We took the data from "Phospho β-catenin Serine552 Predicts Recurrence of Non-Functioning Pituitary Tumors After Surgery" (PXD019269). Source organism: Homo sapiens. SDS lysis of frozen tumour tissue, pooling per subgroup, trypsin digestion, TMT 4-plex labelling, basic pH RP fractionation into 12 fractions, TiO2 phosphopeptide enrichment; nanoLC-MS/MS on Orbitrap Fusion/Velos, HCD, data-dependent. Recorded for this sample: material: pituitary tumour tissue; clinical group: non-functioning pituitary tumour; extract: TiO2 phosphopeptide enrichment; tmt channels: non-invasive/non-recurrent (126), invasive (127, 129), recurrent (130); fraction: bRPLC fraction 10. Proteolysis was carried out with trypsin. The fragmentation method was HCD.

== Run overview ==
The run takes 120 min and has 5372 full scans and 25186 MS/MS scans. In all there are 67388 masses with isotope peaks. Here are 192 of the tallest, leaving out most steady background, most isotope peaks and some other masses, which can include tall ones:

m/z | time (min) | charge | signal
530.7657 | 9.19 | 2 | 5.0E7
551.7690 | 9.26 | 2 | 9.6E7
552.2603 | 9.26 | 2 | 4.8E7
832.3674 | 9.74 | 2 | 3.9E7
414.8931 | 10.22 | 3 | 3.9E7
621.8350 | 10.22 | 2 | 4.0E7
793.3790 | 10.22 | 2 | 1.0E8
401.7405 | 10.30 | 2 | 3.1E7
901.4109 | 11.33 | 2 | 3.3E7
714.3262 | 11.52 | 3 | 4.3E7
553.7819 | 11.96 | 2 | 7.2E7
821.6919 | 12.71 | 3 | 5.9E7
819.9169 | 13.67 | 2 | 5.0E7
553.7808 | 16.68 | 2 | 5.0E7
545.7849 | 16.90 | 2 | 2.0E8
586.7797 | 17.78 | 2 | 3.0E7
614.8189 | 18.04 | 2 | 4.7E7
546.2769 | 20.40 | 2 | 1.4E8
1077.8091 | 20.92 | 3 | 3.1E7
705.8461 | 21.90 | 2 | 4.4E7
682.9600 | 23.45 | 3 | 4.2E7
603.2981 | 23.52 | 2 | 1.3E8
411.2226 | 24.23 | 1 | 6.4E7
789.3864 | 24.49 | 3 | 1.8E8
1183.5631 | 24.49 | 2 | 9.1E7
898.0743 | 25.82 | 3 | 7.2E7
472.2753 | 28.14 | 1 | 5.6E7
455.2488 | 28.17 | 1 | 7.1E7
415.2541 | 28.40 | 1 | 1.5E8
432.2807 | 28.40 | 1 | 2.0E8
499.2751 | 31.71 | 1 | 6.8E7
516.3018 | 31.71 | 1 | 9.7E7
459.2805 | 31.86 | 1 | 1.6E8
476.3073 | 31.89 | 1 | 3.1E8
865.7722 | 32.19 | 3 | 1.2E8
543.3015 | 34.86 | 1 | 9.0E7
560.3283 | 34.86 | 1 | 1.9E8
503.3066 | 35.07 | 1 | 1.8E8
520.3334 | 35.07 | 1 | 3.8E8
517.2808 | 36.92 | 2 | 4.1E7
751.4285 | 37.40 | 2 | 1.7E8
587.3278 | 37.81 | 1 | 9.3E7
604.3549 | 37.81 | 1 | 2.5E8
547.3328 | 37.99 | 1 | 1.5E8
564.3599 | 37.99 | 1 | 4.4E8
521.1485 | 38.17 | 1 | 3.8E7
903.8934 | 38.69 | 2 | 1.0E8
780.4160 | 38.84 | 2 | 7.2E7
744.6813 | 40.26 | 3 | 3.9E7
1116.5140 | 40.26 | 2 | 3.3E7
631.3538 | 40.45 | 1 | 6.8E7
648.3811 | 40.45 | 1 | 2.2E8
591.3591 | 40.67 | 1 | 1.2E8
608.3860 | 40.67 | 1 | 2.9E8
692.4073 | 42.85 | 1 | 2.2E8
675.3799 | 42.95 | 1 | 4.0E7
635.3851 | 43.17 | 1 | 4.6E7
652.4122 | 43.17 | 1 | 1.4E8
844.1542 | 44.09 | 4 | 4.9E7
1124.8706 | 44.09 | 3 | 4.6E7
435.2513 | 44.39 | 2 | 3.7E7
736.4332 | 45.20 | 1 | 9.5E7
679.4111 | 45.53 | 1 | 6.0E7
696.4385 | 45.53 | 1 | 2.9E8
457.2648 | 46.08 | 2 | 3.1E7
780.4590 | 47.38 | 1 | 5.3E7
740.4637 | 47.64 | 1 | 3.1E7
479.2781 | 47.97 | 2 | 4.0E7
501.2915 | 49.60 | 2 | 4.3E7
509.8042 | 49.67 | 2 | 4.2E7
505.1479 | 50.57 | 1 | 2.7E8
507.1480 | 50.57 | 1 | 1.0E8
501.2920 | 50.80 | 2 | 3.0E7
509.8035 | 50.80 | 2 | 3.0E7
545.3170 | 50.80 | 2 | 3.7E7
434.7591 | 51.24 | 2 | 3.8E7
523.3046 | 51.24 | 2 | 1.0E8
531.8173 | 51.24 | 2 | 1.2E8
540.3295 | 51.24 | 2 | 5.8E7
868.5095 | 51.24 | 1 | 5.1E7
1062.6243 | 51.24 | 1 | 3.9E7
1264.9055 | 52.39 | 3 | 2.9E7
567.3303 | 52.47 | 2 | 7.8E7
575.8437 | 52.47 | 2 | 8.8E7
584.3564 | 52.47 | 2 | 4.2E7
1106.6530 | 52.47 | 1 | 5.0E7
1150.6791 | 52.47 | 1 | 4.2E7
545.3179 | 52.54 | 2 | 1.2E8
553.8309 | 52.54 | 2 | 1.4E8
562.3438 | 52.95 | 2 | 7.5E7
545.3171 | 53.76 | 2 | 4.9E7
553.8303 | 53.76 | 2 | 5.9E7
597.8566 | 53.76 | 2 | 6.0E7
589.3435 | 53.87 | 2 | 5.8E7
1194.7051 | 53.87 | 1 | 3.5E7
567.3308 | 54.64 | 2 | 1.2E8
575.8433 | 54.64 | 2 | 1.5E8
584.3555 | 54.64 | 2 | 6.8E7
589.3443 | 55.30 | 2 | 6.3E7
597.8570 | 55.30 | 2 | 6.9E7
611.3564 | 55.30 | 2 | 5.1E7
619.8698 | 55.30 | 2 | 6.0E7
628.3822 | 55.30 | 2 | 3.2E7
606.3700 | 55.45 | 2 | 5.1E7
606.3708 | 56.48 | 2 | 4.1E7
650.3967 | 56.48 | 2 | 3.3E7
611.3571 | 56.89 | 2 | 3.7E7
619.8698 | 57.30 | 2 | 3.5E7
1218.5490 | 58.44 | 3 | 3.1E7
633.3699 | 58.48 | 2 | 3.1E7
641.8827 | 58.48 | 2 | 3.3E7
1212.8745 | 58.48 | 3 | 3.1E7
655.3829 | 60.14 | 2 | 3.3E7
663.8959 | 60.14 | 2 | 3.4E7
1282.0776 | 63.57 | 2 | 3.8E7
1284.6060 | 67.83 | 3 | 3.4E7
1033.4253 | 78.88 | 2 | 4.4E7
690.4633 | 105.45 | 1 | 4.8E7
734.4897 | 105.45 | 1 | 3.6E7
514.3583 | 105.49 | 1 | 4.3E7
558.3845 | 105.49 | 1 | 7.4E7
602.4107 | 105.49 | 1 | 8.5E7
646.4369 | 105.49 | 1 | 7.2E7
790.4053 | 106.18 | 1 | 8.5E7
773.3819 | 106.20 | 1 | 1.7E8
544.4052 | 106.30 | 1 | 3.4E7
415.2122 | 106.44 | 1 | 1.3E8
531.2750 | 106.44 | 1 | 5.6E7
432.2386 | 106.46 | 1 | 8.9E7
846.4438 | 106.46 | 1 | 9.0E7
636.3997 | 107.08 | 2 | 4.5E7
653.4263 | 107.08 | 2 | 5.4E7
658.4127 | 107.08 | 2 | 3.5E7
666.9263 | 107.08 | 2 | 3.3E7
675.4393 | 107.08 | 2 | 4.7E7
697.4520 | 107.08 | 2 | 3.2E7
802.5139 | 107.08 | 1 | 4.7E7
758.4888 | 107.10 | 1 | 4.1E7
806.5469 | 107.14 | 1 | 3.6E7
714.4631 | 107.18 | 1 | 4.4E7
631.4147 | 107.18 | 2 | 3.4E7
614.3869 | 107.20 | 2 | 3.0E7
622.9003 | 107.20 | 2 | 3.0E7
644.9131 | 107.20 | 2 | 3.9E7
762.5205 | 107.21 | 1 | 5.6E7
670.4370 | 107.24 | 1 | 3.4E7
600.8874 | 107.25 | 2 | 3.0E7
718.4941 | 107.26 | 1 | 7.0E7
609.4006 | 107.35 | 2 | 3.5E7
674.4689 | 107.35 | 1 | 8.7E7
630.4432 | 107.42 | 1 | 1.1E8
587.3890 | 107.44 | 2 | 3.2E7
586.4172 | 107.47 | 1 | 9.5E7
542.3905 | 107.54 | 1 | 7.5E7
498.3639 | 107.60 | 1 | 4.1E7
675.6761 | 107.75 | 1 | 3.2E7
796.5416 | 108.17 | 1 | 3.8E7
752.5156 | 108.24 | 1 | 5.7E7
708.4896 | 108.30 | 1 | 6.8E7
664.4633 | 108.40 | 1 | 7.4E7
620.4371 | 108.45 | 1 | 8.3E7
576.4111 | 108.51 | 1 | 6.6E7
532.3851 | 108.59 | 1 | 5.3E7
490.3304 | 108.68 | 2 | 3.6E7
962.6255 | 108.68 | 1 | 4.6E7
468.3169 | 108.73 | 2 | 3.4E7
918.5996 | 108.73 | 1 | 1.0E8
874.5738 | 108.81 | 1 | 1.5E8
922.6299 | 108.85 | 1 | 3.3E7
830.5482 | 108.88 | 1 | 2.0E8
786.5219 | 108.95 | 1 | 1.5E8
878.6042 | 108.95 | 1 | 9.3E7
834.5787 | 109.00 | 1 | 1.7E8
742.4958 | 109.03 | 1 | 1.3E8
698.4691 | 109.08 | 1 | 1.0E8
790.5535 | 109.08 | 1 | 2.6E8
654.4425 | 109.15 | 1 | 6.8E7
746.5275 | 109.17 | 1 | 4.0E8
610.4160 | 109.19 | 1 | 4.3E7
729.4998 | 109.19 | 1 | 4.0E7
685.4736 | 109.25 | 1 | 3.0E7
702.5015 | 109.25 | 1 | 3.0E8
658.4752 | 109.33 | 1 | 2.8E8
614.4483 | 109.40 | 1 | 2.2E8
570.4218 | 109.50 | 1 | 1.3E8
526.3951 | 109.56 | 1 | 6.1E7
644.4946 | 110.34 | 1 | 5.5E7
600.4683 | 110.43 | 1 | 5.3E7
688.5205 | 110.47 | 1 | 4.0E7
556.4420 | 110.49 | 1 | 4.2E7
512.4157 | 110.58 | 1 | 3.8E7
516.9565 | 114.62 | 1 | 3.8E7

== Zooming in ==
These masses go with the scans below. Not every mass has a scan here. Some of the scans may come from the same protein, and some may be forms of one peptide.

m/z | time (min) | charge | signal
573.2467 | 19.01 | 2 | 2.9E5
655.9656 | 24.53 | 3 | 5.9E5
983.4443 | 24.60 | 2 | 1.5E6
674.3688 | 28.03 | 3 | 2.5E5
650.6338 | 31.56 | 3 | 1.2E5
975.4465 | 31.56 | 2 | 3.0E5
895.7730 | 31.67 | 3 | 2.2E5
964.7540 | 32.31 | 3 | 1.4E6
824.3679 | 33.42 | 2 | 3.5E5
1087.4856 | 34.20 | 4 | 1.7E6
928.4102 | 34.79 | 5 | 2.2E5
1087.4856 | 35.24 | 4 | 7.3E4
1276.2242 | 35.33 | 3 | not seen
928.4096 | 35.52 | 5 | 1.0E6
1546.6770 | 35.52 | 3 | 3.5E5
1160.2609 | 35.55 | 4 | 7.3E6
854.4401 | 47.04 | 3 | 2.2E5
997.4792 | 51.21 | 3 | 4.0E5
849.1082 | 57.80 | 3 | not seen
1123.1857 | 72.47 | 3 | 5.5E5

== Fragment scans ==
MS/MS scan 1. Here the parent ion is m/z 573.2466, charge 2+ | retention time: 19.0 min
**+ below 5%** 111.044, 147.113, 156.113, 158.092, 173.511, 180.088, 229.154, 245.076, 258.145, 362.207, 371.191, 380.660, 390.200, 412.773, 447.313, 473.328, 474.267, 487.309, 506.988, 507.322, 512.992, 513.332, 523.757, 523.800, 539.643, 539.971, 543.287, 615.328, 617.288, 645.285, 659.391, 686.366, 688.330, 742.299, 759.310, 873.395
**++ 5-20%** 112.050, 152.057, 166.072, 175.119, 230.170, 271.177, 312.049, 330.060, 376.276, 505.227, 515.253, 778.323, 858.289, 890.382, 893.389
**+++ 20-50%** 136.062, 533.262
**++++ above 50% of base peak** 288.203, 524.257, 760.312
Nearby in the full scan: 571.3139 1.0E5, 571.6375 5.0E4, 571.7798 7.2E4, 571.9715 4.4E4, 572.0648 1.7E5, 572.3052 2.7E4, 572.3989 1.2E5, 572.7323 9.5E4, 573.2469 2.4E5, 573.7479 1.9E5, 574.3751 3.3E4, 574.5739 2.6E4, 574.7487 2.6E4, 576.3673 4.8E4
Match: (tmt)-C(cam)DS(ph)ADLR - very high, 99%
From: Bcl-2-associated transcription factor 1 (BCLAF1, Q9NYF8)
What each peak is:
158.092 y1-NH3+
175.119 y1+
230.170 tag ion
271.177 y2-NH3+
288.203 y2+
362.207 a1+
390.200 b1+
474.267 y4+
505.227 b2+
524.257 precursor-H3PO4++
543.287 y5-H3PO4+
645.285 b4-H3PO4+
760.312 b5-H3PO4+
858.289 b5+
873.395 b6-H3PO4+

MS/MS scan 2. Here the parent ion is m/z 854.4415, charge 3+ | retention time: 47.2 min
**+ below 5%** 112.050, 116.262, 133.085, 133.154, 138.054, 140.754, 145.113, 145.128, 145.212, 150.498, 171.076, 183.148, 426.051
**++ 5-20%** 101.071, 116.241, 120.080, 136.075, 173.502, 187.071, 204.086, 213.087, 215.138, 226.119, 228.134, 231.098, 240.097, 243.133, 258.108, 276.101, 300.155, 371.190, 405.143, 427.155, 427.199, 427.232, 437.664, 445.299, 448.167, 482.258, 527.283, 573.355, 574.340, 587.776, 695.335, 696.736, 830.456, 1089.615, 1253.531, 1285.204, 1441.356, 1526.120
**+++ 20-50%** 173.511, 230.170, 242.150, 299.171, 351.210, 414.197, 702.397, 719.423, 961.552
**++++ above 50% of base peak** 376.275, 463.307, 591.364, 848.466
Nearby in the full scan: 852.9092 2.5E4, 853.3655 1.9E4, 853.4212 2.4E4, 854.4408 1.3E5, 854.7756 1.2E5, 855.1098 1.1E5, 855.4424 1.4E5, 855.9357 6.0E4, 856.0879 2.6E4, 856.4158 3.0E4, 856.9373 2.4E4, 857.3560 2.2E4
Match: DALNLAQM(ox)QEQTLQLEQQSK(tmt) - very high, 99%
From: ATPase family AAA domain-containing protein 3A (ATAD3A, Q9NVI7) (or a close relative)
What each peak is:
101.071 Q immonium
187.071 b2+
215.138 internal TL
228.134 internal LN
230.170 tag ion
240.097 internal QE-H2O
242.150 internal LQ
243.133 internal LE
258.108 internal QE
276.101 internal QM(ox)
299.171 internal ALN
300.155 b3+
351.210 y4-H2O++
371.190 internal QLE
376.275 y1+
405.143 internal M(ox)QE
414.197 b4+
427.232 internal NLAQ
445.299 y2-H2O+
463.307 y2+
527.283 b5+
573.355 y3-H2O+
574.340 y3-NH3+
591.364 y3+
702.397 y4-NH3+
719.423 y4+
830.456 y5-H2O+
848.466 y5+
961.552 y6+
1089.615 y7+

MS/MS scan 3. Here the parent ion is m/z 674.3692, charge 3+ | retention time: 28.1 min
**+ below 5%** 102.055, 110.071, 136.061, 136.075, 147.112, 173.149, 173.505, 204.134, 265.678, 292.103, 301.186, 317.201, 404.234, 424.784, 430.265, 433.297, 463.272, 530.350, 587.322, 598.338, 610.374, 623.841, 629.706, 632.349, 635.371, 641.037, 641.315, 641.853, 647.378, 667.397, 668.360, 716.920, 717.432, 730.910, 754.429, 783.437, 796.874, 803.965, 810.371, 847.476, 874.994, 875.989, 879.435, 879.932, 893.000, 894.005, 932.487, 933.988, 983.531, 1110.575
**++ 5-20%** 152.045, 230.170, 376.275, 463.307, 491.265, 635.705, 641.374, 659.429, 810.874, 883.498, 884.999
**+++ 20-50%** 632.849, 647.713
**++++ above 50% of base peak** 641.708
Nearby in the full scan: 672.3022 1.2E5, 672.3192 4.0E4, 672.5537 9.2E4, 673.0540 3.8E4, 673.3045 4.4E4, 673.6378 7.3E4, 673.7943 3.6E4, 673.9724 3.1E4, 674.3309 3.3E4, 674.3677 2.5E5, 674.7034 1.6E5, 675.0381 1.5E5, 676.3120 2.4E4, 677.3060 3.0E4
Match: (tmt)-SSSPYSK(tmt)S(ph)PVSK(tmt) - very high, 98%
From: Bcl-2-associated transcription factor 1 (BCLAF1, Q9NYF8)
What each peak is:
136.075 Y immonium
230.170 tag ion
317.201 b1+
376.275 y1+
404.234 b2+
463.272 a3+
463.307 y2+
491.265 b3+
598.338 b7++
632.849 b8-H3PO4++
641.708 precursor-H3PO4+++
659.429 y4+
668.360 precursor-H2O+++
730.910 b10-H3PO4++
803.965 y11-H3PO4++

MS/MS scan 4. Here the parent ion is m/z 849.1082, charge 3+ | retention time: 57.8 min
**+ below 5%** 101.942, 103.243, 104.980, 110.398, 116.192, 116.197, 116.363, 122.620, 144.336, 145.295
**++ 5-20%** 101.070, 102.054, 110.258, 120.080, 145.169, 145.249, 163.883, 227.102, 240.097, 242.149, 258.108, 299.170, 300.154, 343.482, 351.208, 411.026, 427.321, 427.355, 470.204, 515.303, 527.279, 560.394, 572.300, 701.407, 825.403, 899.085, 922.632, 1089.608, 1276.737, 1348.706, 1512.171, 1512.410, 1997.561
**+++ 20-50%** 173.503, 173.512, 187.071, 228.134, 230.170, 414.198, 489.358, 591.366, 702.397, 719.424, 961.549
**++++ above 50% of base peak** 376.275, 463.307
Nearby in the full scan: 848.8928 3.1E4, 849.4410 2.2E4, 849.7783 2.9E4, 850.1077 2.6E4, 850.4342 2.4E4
Compared with scan 2, the neutral mass is about 16.00 Da lighter. The peaks in common include that scan's b4+, b5+, y1+, y2+, y3+, y4+, y6+ and y7+.
Match: DALNLAQMQEQTLQLEQQSK(tmt) - very high, 99%
From: ATPase family AAA domain-containing protein 3A (ATAD3A, Q9NVI7) (or a close relative)
What each peak is:
101.070 Q immonium
102.054 E immonium
187.071 b2+
228.134 internal LN
230.170 tag ion
240.097 internal QE-H2O
242.149 internal LQ
258.108 internal QE
299.170 internal ALN
300.154 b3+
351.208 y4-H2O++
376.275 y1+
414.198 b4+
463.307 y2+
527.279 b5+
591.366 y3+
701.407 y4-H2O+
702.397 y4-NH3+
719.424 y4+
961.549 y6+
1089.608 y7+

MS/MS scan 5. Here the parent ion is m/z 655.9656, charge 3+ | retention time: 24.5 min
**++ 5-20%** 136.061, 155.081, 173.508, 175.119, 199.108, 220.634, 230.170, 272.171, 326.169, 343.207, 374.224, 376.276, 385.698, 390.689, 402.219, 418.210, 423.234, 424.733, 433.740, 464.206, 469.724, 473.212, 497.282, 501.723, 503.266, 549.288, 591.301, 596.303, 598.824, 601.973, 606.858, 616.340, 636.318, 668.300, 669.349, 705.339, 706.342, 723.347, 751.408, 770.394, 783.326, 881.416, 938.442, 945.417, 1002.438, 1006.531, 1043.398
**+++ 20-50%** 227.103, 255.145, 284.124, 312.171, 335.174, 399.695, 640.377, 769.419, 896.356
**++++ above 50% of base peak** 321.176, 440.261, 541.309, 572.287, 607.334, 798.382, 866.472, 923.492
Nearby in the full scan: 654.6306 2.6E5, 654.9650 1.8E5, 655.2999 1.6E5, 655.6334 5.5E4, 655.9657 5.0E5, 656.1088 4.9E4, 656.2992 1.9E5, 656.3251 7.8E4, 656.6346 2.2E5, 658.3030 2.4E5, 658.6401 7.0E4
Match: (tmt)-GSES(ph)PEM(ox)GPEVTPAPR - very high, 99%
From: DNA-binding protein RFX5 (RFX5, P48382)
What each peak is:
155.081 internal GP
175.119 y1+
199.108 internal TP
220.634 y4++
227.103 internal PE
230.170 tag ion
255.145 y2-NH3+
272.171 y2+
284.124 internal GPE
326.169 internal PEV
343.207 y3+
374.224 b2+
423.234 y4-NH3+
424.733 y8-H2O++
433.740 y8++
440.261 y4+
503.266 b3+
541.309 y5+
572.287 b4-H3PO4+
640.377 y6+
751.408 y7-H2O+
769.419 y7+
798.382 b6-H3PO4+
866.472 y8+
896.356 b6+
923.492 y9+
945.417 b7-H3PO4+
1002.438 b8-H3PO4+
1006.531 y10-CH4SO+
1043.398 b7+

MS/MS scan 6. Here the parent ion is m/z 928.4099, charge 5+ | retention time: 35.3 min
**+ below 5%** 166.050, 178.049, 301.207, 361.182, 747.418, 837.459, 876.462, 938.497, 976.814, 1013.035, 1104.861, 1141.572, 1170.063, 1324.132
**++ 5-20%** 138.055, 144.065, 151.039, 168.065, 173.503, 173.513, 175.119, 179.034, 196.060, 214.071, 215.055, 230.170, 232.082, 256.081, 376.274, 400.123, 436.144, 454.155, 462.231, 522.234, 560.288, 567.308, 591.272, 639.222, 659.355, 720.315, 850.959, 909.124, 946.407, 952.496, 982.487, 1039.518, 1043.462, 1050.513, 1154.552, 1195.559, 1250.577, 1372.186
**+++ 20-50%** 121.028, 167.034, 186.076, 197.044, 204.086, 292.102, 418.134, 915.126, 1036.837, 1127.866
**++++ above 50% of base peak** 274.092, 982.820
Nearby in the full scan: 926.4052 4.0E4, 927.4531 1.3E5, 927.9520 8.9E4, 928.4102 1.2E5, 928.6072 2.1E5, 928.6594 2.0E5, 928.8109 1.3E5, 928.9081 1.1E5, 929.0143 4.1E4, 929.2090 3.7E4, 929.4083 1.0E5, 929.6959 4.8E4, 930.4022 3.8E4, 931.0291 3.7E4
Match: (tmt)-AHEVSEISVRTVYPPEEETGER + O-linked sugar of composition HexNAc2Hex2NeuAc4 (+1894.646 Da) (site open) - high, 90%
From: Glycophorin-A (GYPA, P02724)
What each peak is:
138.055 ox HexNAc fragment
144.065 ox HexNAc fragment
168.065 ox HexNAc-2H2O
175.119 y1+
186.076 ox HexNAc-H2O
204.086 ox HexNAc
230.170 tag ion
274.092 ox NeuAc-H2O
292.102 ox NeuAc
301.207 b1+
361.182 y3+
462.231 y4+
522.234 y9++
567.308 b3+
591.272 y5+
720.315 y6+
850.959 b13++
915.126 Y0+++
946.407 y8+
982.820 Y1+++
1043.462 y9+
1141.572 b18++
1372.186 Y0++

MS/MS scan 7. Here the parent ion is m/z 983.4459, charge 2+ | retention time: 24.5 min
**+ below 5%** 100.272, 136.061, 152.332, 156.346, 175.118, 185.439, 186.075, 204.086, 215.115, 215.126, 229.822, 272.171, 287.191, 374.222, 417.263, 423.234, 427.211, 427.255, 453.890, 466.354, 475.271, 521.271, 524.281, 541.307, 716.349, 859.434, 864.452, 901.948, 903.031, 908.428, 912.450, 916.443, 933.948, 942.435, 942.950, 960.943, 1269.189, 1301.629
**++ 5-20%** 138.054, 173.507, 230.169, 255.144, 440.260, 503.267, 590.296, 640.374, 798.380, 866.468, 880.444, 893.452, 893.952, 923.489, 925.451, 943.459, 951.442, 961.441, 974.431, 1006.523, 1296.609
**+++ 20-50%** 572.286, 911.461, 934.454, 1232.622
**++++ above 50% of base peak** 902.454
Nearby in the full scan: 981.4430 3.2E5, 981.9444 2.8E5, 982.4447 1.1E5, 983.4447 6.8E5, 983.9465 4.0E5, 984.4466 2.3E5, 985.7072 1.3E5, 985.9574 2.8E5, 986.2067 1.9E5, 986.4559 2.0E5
The same neutral mass as scan 5, in a different charge state and at about the same time. Shared peaks include scan 5's b3+, y1+, y2+, y4+, y5+, y6+, y8+ and y9+.
Match: (tmt)-GSES(ph)PEM(ox)GPEVTPAPR - very high, 99%
From: DNA-binding protein RFX5 (RFX5, P48382)
What each peak is:
175.118 y1+
230.169 tag ion
255.144 y2-NH3+
272.171 y2+
287.191 b1+
374.222 b2+
423.234 y4-NH3+
440.260 y4+
475.271 a3+
503.267 b3+
524.281 y5-NH3+
541.307 y5+
572.286 b4-H3PO4+
640.374 y6+
798.380 b6-H3PO4+
866.468 y8+
923.489 y9+
934.454 precursor-H3PO4++
951.442 precursor-CH4SO++
974.431 precursor-H2O++
1006.523 y10-CH4SO+
1232.622 y12-CH4SO+
1296.609 y12+

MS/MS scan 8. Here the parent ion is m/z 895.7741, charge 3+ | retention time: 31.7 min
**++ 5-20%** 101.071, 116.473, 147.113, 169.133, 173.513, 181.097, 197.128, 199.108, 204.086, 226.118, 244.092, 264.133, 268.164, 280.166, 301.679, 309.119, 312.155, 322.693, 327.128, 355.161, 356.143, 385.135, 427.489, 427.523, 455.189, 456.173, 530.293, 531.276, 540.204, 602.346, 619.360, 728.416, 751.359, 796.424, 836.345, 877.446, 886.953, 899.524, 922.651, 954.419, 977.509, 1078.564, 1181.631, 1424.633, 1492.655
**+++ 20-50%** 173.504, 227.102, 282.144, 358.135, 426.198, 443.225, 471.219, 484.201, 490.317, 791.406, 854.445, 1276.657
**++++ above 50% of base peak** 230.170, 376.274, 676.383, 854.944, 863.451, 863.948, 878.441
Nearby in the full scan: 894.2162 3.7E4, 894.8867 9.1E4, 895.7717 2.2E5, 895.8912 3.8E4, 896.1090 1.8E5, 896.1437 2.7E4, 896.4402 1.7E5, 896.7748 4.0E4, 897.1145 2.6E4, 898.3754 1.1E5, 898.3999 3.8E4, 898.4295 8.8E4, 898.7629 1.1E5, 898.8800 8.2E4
Match: AGDNIPEEQPVASTPTTVSDGENK(tmt) - very high, 99%
From: Thioredoxin-related transmembrane protein 2 (TMX2, Q9Y320)
What each peak is:
101.071 a2+
230.170 tag ion
244.092 b3+
268.164 internal PVA
355.161 internal EQP
356.143 internal PEE
358.135 b4+
376.274 y1+
443.225 a5+
471.219 b5+
484.201 internal PEEQ
490.317 y2+
619.360 y3+
676.383 y4+
791.406 y5+
878.441 y6+
954.419 b9+
977.509 y7+
1078.564 y8+
1276.657 y10+

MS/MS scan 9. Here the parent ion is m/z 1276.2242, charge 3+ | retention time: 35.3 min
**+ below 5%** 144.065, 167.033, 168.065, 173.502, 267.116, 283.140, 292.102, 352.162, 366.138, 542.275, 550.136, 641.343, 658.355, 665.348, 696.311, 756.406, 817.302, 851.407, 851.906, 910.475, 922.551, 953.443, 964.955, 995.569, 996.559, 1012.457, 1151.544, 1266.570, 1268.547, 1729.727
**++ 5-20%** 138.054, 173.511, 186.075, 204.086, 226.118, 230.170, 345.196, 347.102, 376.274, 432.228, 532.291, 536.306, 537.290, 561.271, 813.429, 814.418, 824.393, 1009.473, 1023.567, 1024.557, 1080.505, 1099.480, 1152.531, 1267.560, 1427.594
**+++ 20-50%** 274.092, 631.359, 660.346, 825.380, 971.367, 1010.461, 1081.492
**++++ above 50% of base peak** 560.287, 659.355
Match: (tmt)-DSQVPGPIGC(cam)NC(cam)DPQGSVSSQC(cam)DAAGQC(cam)Q(deam)C(cam)K(tmt) - high, 95%
From: Basement membrane-specific heparan sulfate proteoglycan core protein (HSPG2, P98160)
What each peak is:
226.118 internal PQ
230.170 tag ion
283.140 internal PQG
345.196 b1+
347.102 internal C(cam)DA
376.274 y1+
432.228 b2+
532.291 a3+
536.306 y2+
542.275 b3-H2O+
550.136 internal C(cam)NC(cam)D
560.287 b3+
631.359 a4+
641.343 b4-H2O+
659.355 b4+
665.348 y3+
756.406 b5+
813.429 b6+
825.380 y4+
910.475 b7+
953.443 y5+
995.569 a8+
1010.461 y6+
1023.567 b8+
1081.492 y7+
1099.480 y18++
1152.531 y8+
1267.560 y9+
1427.594 y10+
1729.727 y13+

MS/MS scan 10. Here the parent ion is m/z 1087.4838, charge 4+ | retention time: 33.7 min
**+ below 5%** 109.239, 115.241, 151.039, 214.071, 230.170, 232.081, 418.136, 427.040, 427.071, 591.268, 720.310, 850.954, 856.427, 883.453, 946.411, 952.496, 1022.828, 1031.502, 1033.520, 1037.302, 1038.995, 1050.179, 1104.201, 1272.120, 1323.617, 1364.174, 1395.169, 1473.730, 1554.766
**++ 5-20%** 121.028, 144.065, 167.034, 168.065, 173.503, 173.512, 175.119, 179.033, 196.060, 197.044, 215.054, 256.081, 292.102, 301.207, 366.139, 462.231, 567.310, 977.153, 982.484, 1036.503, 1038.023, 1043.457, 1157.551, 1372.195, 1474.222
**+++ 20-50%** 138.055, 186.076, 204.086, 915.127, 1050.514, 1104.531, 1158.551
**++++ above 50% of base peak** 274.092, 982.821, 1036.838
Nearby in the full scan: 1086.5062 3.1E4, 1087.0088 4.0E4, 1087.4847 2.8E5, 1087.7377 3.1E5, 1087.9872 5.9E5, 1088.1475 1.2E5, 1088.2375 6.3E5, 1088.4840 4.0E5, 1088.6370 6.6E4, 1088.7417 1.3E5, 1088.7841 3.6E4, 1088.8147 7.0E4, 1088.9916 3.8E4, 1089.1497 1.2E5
Match: no peptide assigned

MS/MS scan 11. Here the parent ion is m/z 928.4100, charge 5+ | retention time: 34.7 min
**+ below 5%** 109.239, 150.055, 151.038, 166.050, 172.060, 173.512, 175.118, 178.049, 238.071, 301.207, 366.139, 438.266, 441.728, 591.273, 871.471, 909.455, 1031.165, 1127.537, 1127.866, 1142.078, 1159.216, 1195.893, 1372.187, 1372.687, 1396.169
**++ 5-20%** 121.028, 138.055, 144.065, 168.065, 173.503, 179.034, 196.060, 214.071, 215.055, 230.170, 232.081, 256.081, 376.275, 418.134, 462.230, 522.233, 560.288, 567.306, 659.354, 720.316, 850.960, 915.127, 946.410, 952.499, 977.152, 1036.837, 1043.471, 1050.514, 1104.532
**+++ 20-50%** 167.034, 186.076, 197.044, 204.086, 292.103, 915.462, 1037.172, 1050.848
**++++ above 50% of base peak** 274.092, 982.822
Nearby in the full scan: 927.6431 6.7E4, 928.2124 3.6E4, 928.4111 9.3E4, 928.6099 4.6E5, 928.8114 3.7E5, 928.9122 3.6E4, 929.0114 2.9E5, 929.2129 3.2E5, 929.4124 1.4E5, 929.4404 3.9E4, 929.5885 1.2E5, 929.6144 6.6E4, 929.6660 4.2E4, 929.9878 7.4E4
Match: (tmt)-AHEVSEISVRTVYPPEEETGER with O-linked sugar of composition HexNAc2Hex2NeuAc4 (+1894.646 Da) (unlocalised) - high, 90%
From: Glycophorin-A (GYPA, P02724)
What each peak is:
138.055 ox HexNAc fragment
144.065 ox HexNAc fragment
168.065 ox HexNAc-2H2O
175.118 y1+
186.076 ox HexNAc-H2O
204.086 ox HexNAc
230.170 tag ion
274.092 ox NeuAc-H2O
292.103 ox NeuAc
301.207 b1+
366.139 ox HexHexNAc
438.266 b2+
441.728 b6++
462.230 y4+
522.233 y9++
567.306 b3+
591.273 y5+
720.316 y6+
850.960 b13++
915.127 Y0+++
915.462 Y0+++ isotope
946.410 y8+
982.822 Y1+++
1043.471 y9+
1372.187 Y0++
1372.687 Y0++ isotope

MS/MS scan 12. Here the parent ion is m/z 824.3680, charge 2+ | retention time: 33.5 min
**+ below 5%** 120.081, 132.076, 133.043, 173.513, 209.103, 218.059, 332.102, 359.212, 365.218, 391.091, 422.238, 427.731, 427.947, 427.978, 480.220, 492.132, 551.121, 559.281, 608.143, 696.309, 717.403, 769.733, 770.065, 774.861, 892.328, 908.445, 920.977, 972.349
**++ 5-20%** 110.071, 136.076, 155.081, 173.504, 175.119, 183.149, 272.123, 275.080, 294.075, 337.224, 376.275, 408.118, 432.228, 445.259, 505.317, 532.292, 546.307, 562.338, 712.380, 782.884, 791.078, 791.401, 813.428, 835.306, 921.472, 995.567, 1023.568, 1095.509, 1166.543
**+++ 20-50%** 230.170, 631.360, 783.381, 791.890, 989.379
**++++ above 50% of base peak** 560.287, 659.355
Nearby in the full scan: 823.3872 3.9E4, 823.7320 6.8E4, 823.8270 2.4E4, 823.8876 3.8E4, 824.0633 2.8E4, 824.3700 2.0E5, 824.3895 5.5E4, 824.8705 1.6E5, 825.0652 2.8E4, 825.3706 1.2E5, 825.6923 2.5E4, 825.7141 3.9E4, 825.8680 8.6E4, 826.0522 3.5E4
Compared with scan 9, this peptide measures about 2178.93 Da lighter. The peaks in common include that scan's b2+, b3+, b4+, b6+ and b8+.
Match: (tmt)-DSQVPGPIGC(cam)NC(cam)D - very high, 99%
From: Basement membrane-specific heparan sulfate proteoglycan core protein (HSPG2, P98160)
What each peak is:
133.043 C(cam) immonium
155.081 internal PG
218.059 internal GC(cam)
230.170 tag ion
275.080 internal C(cam)N
294.075 y2+
332.102 internal GC(cam)N
365.218 internal PGPI
391.091 y3-NH3+
408.118 y3+
422.238 internal PGPIG
432.228 b2+
492.132 internal GC(cam)NC(cam)
532.292 a3+
551.121 y4-NH3+
560.287 b3+
608.143 y5-NH3+
631.360 a4+
659.355 b4+
813.428 b6+
835.306 y7+
892.328 y8+
972.349 y9-NH3+
989.379 y9+
995.567 a8+
1023.568 b8+

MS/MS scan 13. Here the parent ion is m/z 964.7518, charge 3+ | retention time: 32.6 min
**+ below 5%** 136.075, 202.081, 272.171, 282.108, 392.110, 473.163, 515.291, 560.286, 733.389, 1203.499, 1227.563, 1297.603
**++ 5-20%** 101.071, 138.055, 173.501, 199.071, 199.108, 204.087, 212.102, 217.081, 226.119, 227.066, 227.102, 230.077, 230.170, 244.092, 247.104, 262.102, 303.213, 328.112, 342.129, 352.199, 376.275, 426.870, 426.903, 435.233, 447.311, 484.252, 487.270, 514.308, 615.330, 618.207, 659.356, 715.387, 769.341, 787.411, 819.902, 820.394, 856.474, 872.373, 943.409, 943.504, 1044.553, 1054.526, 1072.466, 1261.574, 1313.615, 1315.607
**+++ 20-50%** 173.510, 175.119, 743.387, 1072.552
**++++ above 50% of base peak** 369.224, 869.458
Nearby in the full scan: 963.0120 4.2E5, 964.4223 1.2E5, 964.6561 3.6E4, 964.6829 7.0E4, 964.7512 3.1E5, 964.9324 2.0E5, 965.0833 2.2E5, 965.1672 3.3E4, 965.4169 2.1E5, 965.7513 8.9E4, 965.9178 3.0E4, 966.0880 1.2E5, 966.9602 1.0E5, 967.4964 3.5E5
Match: (tmt)-AGEQQLSEPEDM(ox)EMEAGDTDDPPR - high, 85%; (tmt)-AGEQQLSEPEDMEM(ox)EAGDTDDPPR - very low, 10%
From: Ubiquitin carboxyl-terminal hydrolase 7 (USP7, Q93009)
What each peak is under the best match:
101.071 Q immonium
175.119 y1+
199.071 internal SE-H2O
199.108 internal EP-CO
217.081 internal SE
227.102 internal EP
230.170 tag ion
244.092 internal AGD
272.171 y2+
328.112 internal DDP
342.129 internal PED
352.199 y3-NH3+
369.224 y3+
392.110 internal EDM(ox)
484.252 y4+
487.270 b3+
615.330 b4+
618.207 internal PEDM(ox)E
743.387 b5+
856.474 b6+
872.373 y8+
943.409 y9+
943.504 b7+
1044.553 a8+
1054.526 b8-H2O+
1072.552 b8+
1203.499 y11+

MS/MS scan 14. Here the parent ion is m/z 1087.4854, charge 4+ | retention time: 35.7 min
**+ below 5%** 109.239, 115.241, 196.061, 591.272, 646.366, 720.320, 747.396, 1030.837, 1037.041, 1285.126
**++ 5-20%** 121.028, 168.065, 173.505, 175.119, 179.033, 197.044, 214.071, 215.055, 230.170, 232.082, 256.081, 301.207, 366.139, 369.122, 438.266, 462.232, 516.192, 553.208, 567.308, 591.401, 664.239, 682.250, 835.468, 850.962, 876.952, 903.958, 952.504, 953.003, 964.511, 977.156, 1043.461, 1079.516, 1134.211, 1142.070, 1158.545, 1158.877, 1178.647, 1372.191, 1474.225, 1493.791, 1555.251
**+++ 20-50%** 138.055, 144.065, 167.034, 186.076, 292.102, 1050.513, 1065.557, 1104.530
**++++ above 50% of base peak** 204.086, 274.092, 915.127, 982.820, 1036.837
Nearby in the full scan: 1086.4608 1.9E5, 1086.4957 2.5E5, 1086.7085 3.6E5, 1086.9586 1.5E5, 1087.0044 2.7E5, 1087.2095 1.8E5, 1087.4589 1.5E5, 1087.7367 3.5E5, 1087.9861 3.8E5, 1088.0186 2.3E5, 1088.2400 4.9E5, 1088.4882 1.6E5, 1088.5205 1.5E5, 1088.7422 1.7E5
Match: no confident match

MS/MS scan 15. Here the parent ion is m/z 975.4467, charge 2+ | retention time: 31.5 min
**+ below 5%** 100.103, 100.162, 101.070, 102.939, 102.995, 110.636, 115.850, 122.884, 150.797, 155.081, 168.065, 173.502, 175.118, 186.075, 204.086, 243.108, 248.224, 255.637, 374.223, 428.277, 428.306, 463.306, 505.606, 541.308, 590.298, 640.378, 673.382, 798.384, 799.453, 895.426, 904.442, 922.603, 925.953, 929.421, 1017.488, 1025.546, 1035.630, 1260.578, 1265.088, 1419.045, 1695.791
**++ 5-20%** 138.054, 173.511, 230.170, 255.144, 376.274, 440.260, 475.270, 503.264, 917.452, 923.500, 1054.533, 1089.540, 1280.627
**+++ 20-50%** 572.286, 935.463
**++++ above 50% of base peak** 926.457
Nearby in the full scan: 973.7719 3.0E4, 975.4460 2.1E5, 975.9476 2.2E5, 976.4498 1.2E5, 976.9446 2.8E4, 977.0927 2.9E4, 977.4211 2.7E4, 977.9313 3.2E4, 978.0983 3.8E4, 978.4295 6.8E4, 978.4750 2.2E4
Relative to scan 5, the neutral mass is about 16.00 Da lighter. Recurring here: that scan's b2+, b3+, y1+, y4+, y5+, y6+ and y9+.
Match: (tmt)-GSES(ph)PEMGPEVTPAPR - very high, 99%
From: DNA-binding protein RFX5 (RFX5, P48382)
What each peak is:
155.081 internal GP
175.118 y1+
230.170 tag ion
255.144 y2-NH3+
374.223 b2+
440.260 y4+
475.270 a3+
503.264 b3+
541.308 y5+
572.286 b4-H3PO4+
640.378 y6+
798.384 b6-H3PO4+
923.500 y9+
926.457 precursor-H3PO4++
929.421 b7-H3PO4+
1054.533 y10+
1280.627 y12+

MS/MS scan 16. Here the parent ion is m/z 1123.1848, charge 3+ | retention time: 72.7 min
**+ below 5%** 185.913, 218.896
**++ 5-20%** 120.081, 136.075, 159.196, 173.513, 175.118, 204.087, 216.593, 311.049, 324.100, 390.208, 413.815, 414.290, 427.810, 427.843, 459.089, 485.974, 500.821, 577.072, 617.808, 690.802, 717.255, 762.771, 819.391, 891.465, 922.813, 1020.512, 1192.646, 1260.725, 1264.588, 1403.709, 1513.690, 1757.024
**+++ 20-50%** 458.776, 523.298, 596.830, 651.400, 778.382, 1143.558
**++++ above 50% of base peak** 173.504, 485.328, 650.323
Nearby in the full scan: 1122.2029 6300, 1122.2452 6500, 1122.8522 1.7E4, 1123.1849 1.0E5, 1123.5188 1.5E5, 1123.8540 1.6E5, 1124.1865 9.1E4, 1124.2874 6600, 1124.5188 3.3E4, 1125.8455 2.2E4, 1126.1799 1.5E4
Match: (tmt)-ALAPS(ph)PPAEFIYYC(cam)VDEDELQPYTNR - very high, 99%
From: Methyl-CpG-binding domain protein 1 (MBD1, Q9UIS9)
What each peak is:
120.081 F immonium
136.075 Y immonium
175.118 y1+
324.100 internal YC(cam)
390.208 y3+
414.290 b2+
485.328 b3+
650.323 y5+
651.400 b5-H3PO4+
778.382 y6+
891.465 y7+
1020.512 y8+
1143.558 b9+
1192.646 b10-H3PO4+
1264.588 y10+
1403.709 b11+

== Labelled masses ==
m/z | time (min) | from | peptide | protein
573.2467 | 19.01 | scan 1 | (tmt)-C(cam)DS(ph)ADLR | BCLAF1
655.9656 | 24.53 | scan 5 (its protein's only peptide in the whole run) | (tmt)-GSES(ph)PEM(ox)GPEVTPAPR | RFX5 (rests on one peptide)
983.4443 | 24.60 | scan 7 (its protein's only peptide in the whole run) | (tmt)-GSES(ph)PEM(ox)GPEVTPAPR | RFX5 (rests on one peptide)
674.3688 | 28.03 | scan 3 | (tmt)-SSSPYSK(tmt)S(ph)PVSK(tmt) | BCLAF1
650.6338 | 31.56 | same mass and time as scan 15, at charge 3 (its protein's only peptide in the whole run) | (tmt)-GSES(ph)PEMGPEVTPAPR | RFX5 (rests on one peptide)
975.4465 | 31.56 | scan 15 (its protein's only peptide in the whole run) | (tmt)-GSES(ph)PEMGPEVTPAPR | RFX5 (rests on one peptide)
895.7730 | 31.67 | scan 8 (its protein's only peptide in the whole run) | AGDNIPEEQPVASTPTTVSDGENK(tmt) | TMX2 (rests on one peptide)
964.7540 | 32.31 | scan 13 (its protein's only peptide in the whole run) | (tmt)-AGEQQLSEPEDM(ox)EMEAGDTDDPPR (site uncertain) | USP7 (rests on one peptide)
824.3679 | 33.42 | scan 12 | (tmt)-DSQVPGPIGC(cam)NC(cam)D | HSPG2
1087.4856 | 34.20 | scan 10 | unknown | -
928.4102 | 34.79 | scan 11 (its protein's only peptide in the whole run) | (tmt)-AHEVSEISVRTVYPPEEETGER plus O-linked sugar of composition HexNAc2Hex2NeuAc4 (+1894.646 Da), site not determined | GYPA (rests on one peptide)
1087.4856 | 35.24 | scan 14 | unknown | -
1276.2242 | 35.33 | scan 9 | (tmt)-DSQVPGPIGC(cam)NC(cam)DPQGSVSSQC(cam)DAAGQC(cam)Q(deam)C(cam)K(tmt) | HSPG2
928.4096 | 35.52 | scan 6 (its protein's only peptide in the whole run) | (tmt)-AHEVSEISVRTVYPPEEETGER and O-linked sugar of composition HexNAc2Hex2NeuAc4 (+1894.646 Da), position not fixed by the fragments | GYPA (rests on one peptide)
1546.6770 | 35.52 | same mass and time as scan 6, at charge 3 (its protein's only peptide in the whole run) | (tmt)-AHEVSEISVRTVYPPEEETGER + O-linked sugar of composition HexNAc2Hex2NeuAc4 (+1894.646 Da) (site open) | GYPA (rests on one peptide)
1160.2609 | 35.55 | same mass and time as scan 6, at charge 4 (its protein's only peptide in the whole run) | (tmt)-AHEVSEISVRTVYPPEEETGER plus O-linked sugar of composition HexNAc2Hex2NeuAc4 (+1894.646 Da), site not determined | GYPA (rests on one peptide)
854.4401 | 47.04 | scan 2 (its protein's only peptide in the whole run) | DALNLAQM(ox)QEQTLQLEQQSK(tmt) | ATAD3A (or a close relative) (rests on one peptide)
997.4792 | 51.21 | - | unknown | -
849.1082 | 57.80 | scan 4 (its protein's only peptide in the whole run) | DALNLAQMQEQTLQLEQQSK(tmt) | ATAD3A (or a close relative) (rests on one peptide)
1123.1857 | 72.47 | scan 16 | (tmt)-ALAPS(ph)PPAEFIYYC(cam)VDEDELQPYTNR | MBD1

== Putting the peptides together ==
- Scans 1 and 3: 2 peptides of Bcl-2-associated transcription factor 1 (BCLAF1, Q9NYF8). These scans cover residues 146-157 and 688-694 of its 920 residues.
- Scans 9 and 12: 2 peptides of Basement membrane-specific heparan sulfate proteoglycan core protein (HSPG2, P98160). These scans cover residues 1266-1296 of its 4391 residues.